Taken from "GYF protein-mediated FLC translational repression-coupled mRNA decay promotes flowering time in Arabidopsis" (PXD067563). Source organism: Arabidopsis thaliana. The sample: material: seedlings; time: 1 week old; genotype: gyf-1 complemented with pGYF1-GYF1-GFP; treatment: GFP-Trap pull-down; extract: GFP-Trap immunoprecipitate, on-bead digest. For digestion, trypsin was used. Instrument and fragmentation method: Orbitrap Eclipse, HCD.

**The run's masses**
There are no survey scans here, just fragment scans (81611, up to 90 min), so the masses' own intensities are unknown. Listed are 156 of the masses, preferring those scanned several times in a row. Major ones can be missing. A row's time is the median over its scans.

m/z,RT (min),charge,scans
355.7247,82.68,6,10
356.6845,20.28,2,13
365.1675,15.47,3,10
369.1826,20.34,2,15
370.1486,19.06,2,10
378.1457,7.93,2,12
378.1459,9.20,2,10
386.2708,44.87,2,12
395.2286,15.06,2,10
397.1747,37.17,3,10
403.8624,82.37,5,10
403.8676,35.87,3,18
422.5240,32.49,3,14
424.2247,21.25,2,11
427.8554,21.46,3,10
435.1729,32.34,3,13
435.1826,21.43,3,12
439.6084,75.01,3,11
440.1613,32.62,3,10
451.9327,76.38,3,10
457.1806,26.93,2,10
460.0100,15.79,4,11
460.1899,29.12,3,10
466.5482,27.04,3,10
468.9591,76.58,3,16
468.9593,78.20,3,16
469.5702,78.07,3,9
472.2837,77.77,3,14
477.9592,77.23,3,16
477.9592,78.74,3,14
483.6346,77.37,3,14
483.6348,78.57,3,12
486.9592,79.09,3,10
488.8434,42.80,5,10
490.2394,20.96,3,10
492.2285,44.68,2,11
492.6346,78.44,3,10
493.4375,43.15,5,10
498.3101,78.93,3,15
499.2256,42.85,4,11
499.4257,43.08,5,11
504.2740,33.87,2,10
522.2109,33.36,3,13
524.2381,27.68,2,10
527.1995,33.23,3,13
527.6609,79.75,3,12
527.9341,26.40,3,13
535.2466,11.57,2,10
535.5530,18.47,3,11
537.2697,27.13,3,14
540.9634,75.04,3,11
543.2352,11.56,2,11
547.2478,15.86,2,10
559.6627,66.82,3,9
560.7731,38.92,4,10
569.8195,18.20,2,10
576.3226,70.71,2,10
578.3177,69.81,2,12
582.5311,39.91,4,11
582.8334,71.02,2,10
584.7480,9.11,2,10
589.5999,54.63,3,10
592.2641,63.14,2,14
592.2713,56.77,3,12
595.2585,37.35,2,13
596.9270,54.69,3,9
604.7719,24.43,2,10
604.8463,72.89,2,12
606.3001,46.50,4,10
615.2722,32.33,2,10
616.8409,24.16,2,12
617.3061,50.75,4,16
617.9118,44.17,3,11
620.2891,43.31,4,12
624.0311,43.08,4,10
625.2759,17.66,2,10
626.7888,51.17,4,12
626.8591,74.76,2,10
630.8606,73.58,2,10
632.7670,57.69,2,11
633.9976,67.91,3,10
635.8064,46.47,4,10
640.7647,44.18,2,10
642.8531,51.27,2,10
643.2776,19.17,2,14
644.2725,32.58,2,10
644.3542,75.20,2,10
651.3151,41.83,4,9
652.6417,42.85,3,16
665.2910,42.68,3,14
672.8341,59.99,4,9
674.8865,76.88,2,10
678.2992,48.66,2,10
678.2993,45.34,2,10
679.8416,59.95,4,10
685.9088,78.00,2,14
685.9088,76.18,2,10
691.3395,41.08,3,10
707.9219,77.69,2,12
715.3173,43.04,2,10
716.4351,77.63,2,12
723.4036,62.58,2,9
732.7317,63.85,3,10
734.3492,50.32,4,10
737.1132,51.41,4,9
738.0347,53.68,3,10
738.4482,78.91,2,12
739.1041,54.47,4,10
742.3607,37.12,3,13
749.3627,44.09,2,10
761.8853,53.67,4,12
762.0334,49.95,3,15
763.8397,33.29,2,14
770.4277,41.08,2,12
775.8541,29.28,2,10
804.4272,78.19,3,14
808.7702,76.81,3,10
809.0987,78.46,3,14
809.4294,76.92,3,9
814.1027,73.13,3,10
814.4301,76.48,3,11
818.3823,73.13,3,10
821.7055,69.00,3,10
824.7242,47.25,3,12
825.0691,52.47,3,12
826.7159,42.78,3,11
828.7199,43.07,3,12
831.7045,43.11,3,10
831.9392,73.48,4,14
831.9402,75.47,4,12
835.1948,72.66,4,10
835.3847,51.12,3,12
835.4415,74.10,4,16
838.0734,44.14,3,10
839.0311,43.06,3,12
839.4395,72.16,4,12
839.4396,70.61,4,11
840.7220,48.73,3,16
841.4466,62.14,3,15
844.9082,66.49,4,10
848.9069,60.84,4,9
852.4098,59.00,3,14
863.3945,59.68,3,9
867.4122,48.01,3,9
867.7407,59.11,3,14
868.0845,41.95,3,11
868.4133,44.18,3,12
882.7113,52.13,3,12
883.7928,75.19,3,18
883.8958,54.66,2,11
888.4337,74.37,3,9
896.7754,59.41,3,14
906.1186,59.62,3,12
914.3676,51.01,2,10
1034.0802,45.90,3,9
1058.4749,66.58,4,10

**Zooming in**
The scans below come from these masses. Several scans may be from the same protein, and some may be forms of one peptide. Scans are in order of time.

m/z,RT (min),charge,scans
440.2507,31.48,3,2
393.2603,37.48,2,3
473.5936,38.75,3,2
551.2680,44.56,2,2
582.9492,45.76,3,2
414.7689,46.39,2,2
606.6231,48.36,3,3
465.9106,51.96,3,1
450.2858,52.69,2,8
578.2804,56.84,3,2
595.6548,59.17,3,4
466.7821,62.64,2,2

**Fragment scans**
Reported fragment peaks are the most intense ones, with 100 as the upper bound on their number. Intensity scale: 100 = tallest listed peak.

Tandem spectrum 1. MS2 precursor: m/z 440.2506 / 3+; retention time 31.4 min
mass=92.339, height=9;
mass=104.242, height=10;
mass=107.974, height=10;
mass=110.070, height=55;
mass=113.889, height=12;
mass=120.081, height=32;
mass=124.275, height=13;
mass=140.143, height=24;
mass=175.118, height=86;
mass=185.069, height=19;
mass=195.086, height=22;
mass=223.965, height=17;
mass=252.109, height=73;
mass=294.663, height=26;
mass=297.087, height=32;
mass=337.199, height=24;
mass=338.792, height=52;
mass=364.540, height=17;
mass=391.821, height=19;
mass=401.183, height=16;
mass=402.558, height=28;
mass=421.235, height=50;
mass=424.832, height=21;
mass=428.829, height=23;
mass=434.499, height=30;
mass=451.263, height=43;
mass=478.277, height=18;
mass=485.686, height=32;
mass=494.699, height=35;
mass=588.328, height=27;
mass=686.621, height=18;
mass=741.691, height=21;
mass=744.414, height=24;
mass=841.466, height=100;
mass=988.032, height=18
Suggested sequence: IGGHLPGVHYIR (highly likely)
Fragment annotation: 110.07 H immonium, 175.12 y1+, 195.09 internal GH, 252.11 internal GGH, 294.66 y4++, 364.54 y9+++, 402.56 y11+++, 421.24 y7++, 451.26 y3+, 478.28 b5+, 588.33 y4+, 744.41 y6+, 841.47 y7+

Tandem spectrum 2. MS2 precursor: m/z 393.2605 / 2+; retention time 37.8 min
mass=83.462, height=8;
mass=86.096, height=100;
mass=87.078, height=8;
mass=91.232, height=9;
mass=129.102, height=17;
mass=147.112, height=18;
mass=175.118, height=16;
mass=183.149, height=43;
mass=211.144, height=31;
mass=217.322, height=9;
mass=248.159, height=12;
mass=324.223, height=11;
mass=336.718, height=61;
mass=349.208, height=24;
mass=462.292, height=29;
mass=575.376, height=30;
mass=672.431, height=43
Suggested sequence: IPLLTTK (almost certain)
Fragment annotation: 86.10 L/I immonium, 129.10 y1-H2O+, 147.11 y1+, 183.15 a2+, 211.14 b2+, 248.16 y2+, 324.22 b3+, 336.72 y6++, 349.21 y3+, 462.29 y4+, 575.38 y5+, 672.43 y6+

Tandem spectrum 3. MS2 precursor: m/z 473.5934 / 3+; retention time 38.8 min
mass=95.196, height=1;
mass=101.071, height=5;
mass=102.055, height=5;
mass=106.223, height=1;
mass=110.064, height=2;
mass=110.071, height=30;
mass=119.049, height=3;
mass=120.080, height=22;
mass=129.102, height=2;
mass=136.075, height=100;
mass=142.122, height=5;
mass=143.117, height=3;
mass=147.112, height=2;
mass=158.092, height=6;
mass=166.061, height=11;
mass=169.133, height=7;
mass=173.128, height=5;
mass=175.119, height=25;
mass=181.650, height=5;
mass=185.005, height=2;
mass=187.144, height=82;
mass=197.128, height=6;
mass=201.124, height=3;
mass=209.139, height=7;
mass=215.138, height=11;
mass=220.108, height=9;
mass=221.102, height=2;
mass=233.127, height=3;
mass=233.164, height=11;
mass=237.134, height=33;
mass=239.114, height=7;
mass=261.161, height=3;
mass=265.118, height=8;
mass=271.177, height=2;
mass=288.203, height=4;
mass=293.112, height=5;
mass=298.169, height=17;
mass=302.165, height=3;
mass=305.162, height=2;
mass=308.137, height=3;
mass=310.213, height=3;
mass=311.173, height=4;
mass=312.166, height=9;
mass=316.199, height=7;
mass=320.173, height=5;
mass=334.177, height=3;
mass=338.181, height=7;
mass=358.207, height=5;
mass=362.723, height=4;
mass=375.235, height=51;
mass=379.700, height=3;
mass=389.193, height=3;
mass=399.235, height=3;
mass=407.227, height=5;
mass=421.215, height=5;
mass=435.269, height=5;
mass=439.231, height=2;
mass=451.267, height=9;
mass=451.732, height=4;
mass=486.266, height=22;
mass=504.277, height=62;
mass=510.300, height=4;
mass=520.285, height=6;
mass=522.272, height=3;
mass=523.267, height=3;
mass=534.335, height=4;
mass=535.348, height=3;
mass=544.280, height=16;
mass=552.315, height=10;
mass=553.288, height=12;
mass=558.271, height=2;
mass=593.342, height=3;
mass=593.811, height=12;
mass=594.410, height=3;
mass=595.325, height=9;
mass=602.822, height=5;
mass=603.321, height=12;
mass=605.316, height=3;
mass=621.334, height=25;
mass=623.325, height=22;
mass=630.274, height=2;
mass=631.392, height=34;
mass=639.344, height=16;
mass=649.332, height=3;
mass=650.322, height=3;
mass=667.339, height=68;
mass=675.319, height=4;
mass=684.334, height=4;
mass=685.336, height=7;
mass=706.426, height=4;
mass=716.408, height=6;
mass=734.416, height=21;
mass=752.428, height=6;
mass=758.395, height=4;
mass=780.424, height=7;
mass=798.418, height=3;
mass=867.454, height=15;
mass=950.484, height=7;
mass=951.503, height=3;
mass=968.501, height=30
Suggested sequence: TIVHTSIYESLR (almost certain)
Fragment annotation: 102.06 E immonium, 110.07 H immonium, 136.08 Y immonium, 158.09 y1-NH3+, 173.13 internal SI-CO, 175.12 y1+, 187.14 a2+, 197.13 b2-H2O+, 201.12 internal SI, 209.14 internal VH-CO, 215.14 b2+, 221.10 internal HT-H2O, 237.13 internal VH, 239.11 internal HT, 265.12 internal YE-CO, 271.18 y2-NH3+, 288.20 y2+, 293.11 internal YE, 311.17 b6-H2O++, 320.17 b6++, 334.18 y5++, 338.18 internal VHT, 358.21 y3-NH3+, 375.24 y3+, 439.23 internal HTSI, 451.27 b4+, 486.27 y4-H2O+, 504.28 y4+, 544.28 y9-H2O++, 552.32 b5+, 553.29 y9++, 593.81 y10-H2O++, 602.82 y10++, 621.33 b6-H2O+, 639.34 b6+, 649.33 y5-H2O+, 667.34 y5+, 734.42 b7-H2O+, 752.43 b7+, 780.42 y6+, 867.45 y7+, 950.48 y8-H2O+, 968.50 y8+
Likely also present: RLESHYPVLFR, charge 3, m/z 472.93; its peaks: 399.24 b3+, 435.27 y3+, 623.33 b5+, 631.39 y5+

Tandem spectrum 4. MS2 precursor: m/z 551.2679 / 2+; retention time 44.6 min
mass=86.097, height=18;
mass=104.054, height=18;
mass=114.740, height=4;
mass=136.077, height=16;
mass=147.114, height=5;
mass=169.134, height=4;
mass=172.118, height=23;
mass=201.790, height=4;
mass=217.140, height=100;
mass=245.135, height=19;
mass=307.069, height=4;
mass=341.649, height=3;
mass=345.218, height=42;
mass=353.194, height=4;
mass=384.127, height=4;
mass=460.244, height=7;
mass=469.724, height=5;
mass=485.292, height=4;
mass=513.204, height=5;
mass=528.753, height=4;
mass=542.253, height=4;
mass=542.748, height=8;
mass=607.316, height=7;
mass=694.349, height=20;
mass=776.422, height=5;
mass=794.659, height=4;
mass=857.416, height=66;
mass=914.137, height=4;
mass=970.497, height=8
Suggested sequence: MIYSFDPTK (almost certain)
Fragment annotation: 86.10 L/I immonium, 104.05 M immonium, 136.08 Y immonium, 147.11 y1+, 217.14 a2+, 245.14 b2+, 345.22 y3+, 460.24 y4+, 513.20 internal YSFD, 607.32 y5+, 694.35 y6+, 857.42 y7+, 970.50 y8+

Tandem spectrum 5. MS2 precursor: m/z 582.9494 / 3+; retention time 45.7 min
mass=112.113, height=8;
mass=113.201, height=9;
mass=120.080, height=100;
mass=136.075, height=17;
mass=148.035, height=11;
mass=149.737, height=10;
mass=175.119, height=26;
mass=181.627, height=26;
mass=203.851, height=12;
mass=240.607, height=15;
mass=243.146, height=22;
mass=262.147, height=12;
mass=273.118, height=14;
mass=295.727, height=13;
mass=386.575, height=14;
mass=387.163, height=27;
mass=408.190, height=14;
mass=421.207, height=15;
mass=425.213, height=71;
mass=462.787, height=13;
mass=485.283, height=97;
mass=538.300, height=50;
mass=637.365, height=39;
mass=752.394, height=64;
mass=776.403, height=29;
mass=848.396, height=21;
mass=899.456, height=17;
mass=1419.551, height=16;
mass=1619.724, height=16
Suggested sequence: KEYPDNTFDVIYSR (almost certain)
Fragment annotation: 120.08 F immonium, 136.08 Y immonium, 175.12 y1+, 262.15 y2+, 408.19 y3-NH3+, 421.21 b3+, 425.21 y3+, 538.30 y4+, 637.37 y5+, 752.39 y6+, 899.46 y7+

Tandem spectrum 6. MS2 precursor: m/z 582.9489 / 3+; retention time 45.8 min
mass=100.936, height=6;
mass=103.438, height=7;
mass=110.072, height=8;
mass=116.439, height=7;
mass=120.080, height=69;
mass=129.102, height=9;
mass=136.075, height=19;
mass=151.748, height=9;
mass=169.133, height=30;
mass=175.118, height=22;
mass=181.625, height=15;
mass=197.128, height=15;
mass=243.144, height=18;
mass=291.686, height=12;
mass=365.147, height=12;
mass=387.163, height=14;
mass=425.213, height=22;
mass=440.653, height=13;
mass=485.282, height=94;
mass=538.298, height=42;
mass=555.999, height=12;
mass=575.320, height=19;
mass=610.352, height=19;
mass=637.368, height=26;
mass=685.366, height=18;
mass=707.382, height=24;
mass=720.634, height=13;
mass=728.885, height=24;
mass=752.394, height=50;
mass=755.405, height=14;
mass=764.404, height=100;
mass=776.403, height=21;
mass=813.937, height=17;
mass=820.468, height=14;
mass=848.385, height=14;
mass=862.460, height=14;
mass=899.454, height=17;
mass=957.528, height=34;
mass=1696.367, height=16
Same precursor as scan 5 and at about the same time. The peaks in common include that scan's y1+, y3+, y4+, y5+, y6+ and y7+.
Suggested sequence: KEYPDNTFDVIYSR (highly likely)
Fragment annotation: 120.08 F immonium, 136.08 Y immonium, 175.12 y1+, 425.21 y3+, 538.30 y4+, 637.37 y5+, 752.39 y6+, 848.39 b7+, 899.45 y7+

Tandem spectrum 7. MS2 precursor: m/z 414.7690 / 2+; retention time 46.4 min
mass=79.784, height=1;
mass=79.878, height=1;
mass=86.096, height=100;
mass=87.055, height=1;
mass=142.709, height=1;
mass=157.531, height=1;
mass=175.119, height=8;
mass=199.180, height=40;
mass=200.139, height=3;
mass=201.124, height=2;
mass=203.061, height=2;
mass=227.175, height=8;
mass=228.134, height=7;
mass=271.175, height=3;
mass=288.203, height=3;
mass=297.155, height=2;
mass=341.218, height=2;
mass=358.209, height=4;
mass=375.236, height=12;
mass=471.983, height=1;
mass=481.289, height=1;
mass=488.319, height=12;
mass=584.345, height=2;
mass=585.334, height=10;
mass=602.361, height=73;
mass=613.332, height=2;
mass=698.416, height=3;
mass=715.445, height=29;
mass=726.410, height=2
Suggested sequence: ILNLSLR (almost certain)
Fragment annotation: 86.10 L/I immonium, 87.06 N immonium, 175.12 y1+, 199.18 a2+, 200.14 internal LN-CO, 201.12 internal LS, 227.18 b2+, 228.13 internal LN, 271.18 y2-NH3+, 288.20 y2+, 341.22 b3+, 358.21 y3-NH3+, 375.24 y3+, 488.32 y4+, 585.33 y5-NH3+, 602.36 y5+, 698.42 y6-NH3+, 715.45 y6+

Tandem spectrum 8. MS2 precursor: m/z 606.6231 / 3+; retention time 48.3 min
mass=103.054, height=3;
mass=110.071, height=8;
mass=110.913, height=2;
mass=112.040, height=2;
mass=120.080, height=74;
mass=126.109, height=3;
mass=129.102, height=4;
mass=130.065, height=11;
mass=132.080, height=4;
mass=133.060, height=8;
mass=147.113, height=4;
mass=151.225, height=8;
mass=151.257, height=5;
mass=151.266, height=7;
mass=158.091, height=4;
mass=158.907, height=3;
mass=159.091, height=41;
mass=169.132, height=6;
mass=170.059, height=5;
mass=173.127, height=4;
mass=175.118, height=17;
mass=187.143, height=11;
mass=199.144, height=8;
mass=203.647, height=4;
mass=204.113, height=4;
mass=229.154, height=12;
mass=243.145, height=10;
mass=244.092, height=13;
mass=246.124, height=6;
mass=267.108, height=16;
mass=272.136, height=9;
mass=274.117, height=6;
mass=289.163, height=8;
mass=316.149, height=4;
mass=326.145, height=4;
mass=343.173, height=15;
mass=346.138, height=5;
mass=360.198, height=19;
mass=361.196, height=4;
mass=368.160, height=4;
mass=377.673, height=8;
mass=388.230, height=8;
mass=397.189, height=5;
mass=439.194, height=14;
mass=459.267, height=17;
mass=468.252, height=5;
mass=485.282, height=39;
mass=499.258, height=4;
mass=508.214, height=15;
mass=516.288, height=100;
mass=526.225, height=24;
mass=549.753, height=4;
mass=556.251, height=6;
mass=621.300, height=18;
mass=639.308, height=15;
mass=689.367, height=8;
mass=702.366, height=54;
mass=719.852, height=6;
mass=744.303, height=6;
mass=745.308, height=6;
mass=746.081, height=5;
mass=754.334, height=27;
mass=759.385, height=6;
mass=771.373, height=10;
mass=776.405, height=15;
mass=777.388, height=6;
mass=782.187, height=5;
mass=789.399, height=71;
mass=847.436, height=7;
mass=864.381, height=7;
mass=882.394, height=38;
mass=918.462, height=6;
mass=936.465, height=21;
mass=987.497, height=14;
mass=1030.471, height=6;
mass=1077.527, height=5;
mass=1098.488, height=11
Suggested sequence: HETASIDQFSWGVANR (almost certain)
Fragment annotation: 110.07 H immonium, 120.08 F immonium, 158.09 y1-NH3+, 159.09 W immonium, 175.12 y1+, 244.09 internal DQ, 246.12 internal SW-CO, 267.11 b2+, 272.14 y2-NH3+, 274.12 internal SW, 289.16 y2+, 316.15 internal SID, 343.17 y3-NH3+, 360.20 y3+, 368.16 b3+, 377.67 b7++, 439.19 b4+, 459.27 y4+, 499.26 y5-NH3+, 508.21 b5-H2O+, 516.29 y5+, 526.23 b5+, 621.30 b6-H2O+, 639.31 b6+, 702.37 y6+, 754.33 b7+, 789.40 y7+, 864.38 b8-H2O+, 882.39 b8+, 918.46 y8-H2O+, 936.47 y8+, 1098.49 b10-H2O+

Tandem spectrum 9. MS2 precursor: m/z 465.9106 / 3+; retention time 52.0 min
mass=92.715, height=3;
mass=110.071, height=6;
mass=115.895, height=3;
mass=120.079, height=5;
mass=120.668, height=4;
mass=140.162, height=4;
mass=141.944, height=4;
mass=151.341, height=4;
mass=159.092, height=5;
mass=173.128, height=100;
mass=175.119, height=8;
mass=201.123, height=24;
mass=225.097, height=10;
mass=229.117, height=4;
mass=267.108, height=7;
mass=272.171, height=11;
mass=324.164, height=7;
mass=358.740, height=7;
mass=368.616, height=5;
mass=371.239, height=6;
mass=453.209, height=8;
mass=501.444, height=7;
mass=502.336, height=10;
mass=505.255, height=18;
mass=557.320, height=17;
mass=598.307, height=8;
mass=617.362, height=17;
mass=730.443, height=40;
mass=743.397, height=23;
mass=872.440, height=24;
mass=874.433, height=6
Suggested sequence: SLVSHEWWVPR (almost certain)
Fragment annotation: 110.07 H immonium, 159.09 W immonium, 173.13 a2+, 175.12 y1+, 201.12 b2+, 225.10 internal SH, 267.11 internal HE, 272.17 y2+, 324.16 internal VSH, 371.24 y3+, 453.21 internal VSHE, 505.26 y7++, 557.32 y4+, 598.31 y9++, 743.40 y5+, 872.44 y6+

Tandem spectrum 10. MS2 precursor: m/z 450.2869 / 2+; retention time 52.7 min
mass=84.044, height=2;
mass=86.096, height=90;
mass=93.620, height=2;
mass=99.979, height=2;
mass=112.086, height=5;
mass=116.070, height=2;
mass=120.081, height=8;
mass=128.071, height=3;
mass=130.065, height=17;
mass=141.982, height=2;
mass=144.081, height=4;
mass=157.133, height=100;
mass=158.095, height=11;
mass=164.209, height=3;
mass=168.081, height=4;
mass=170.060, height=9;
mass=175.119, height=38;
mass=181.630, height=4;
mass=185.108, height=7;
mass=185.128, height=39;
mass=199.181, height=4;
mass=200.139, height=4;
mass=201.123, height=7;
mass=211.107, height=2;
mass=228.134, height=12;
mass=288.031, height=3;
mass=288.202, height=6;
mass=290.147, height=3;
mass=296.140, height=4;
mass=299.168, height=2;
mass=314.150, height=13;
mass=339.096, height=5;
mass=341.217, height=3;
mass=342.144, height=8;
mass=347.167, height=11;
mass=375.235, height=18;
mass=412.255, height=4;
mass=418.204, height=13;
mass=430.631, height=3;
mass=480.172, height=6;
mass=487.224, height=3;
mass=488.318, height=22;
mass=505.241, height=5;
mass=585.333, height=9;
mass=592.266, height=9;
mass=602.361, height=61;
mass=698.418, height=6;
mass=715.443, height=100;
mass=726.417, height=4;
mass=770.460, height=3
Compared with scan 7, the neutral mass is about 71.04 Da heavier. The peaks in common include that scan's y1+, y2+, y3+, y4+, y5+ and y6+. Moved by the same mass: scan 7's b3+ to 412.26 (b4+ here).
Suggested sequence: AILNLSLR (almost certain)
Fragment annotation: 86.10 L/I immonium, 112.09 R-NH3 immonium, 157.13 a2+, 175.12 y1+, 185.13 b2+, 200.14 internal LN-CO, 201.12 internal LS, 228.13 internal LN, 288.20 y2+, 341.22 internal ILN, 375.24 y3+, 412.26 b4+, 488.32 y4+, 585.33 y5-NH3+, 602.36 y5+, 698.42 y6-NH3+, 715.44 y6+

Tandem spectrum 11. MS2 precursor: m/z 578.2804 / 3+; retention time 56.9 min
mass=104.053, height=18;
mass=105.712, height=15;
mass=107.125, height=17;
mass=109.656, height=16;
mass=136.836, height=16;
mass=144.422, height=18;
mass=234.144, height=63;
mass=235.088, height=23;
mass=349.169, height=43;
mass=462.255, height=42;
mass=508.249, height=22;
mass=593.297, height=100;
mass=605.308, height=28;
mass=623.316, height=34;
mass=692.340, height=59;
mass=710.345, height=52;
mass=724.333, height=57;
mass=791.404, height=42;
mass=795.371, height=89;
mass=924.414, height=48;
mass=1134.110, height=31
Suggested sequence: EHSVGLSVEAMMLDSK (almost certain)
Fragment annotation: 104.05 M immonium, 234.14 y2+, 349.17 y3+, 462.26 y4+, 593.30 y5+, 605.31 b6-H2O+, 623.32 b6+, 692.34 b7-H2O+, 710.35 b7+, 724.33 y6+, 791.40 b8-H2O+, 795.37 y7+, 924.41 y8+

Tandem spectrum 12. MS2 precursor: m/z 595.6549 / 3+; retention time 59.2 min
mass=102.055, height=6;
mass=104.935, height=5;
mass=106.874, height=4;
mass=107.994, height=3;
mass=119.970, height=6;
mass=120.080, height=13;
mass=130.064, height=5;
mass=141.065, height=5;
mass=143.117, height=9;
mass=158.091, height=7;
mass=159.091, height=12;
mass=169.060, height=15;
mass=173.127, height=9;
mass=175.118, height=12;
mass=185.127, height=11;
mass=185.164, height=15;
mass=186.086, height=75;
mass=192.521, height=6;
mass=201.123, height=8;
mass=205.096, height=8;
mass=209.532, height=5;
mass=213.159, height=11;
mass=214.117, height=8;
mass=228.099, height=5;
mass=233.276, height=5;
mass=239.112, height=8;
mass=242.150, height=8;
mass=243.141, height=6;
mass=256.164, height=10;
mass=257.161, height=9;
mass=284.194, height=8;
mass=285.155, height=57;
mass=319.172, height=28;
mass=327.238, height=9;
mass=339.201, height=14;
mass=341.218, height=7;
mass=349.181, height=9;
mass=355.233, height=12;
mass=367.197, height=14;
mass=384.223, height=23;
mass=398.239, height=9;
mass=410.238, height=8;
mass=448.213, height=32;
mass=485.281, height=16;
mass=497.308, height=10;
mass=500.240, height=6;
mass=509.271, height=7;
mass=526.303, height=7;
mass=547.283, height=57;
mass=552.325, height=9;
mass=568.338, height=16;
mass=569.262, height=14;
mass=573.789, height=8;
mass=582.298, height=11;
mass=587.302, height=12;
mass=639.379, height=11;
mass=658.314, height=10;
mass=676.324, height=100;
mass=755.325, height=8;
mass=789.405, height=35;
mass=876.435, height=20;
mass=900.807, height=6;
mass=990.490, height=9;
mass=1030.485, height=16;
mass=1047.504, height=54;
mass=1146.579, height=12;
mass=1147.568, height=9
Suggested sequence: ANVVIAAVGNSLEVEGSR (almost certain)
Fragment annotation: 102.06 E immonium, 158.09 a2+, 169.06 b2-NH3+, 173.13 internal SL-CO, 175.12 y1+, 185.13 internal IA, 185.16 internal VI-CO, 186.09 b2+, 201.12 internal SL, 213.16 internal VI, 214.12 internal NV, 242.15 internal AAV, 256.16 internal IAA, 257.16 a3+, 284.19 internal VIA, 285.16 b3+, 319.17 y3+, 355.23 internal VIAA, 367.20 b4-NH3+, 384.22 b4+, 448.21 y4+, 497.31 b5+, 547.28 y5+, 568.34 b6+, 573.79 y11++, 639.38 b7+, 658.31 y6-H2O+, 676.32 y6+, 789.41 y7+, 876.44 y8+, 990.49 y9+, 1030.49 y10-NH3+, 1047.50 y10+, 1146.58 y11+

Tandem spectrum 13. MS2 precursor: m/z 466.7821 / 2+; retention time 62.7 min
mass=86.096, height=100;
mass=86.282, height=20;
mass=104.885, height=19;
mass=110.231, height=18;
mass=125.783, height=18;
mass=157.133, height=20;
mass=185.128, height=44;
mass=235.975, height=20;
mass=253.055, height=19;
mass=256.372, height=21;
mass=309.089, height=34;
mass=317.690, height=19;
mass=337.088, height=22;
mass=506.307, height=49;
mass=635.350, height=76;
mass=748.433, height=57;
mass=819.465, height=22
Suggested sequence: LAIEAFLR (almost certain)
Fragment annotation: 86.10 L/I immonium, 157.13 a2+, 185.13 b2+, 506.31 y4+, 635.35 y5+, 748.43 y6+, 819.47 y7+

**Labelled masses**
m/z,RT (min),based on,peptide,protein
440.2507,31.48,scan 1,IGGHLPGVHYIR,MDAR5
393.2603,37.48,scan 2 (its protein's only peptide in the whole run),IPLLTTK,At1g27530 (rests on one peptide)
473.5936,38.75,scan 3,TIVHTSIYESLR,FMOGS-OX1
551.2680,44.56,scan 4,MIYSFDPTK,CCD1
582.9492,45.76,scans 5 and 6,KEYPDNTFDVIYSR,NMT3
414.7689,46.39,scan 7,ILNLSLR,GLN2
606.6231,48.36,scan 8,HETASIDQFSWGVANR,GLN2
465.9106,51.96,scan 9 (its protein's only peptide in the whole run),SLVSHEWWVPR,PUB1 (rests on one peptide)
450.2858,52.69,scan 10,AILNLSLR,GLN2
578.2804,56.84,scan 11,EHSVGLSVEAMMLDSK,NMT3
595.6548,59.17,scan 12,ANVVIAAVGNSLEVEGSR,DJ1A
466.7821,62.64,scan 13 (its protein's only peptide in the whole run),LAIEAFLR,ISE2 (rests on one peptide)

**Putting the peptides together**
- Scans 5, 6 and 11: 2 peptides of Phosphoethanolamine N-methyltransferase 3 (NMT3, Q9C6B9). These scans cover residues 17-32 and 341-354 of its 490 residues.
- Scans 7, 8 and 10: 3 peptides of Glutamine synthetase, chloroplastic/mitochondrial (GLN2, Q43127). These scans cover residues 327-334 and 354-369 of its 430 residues.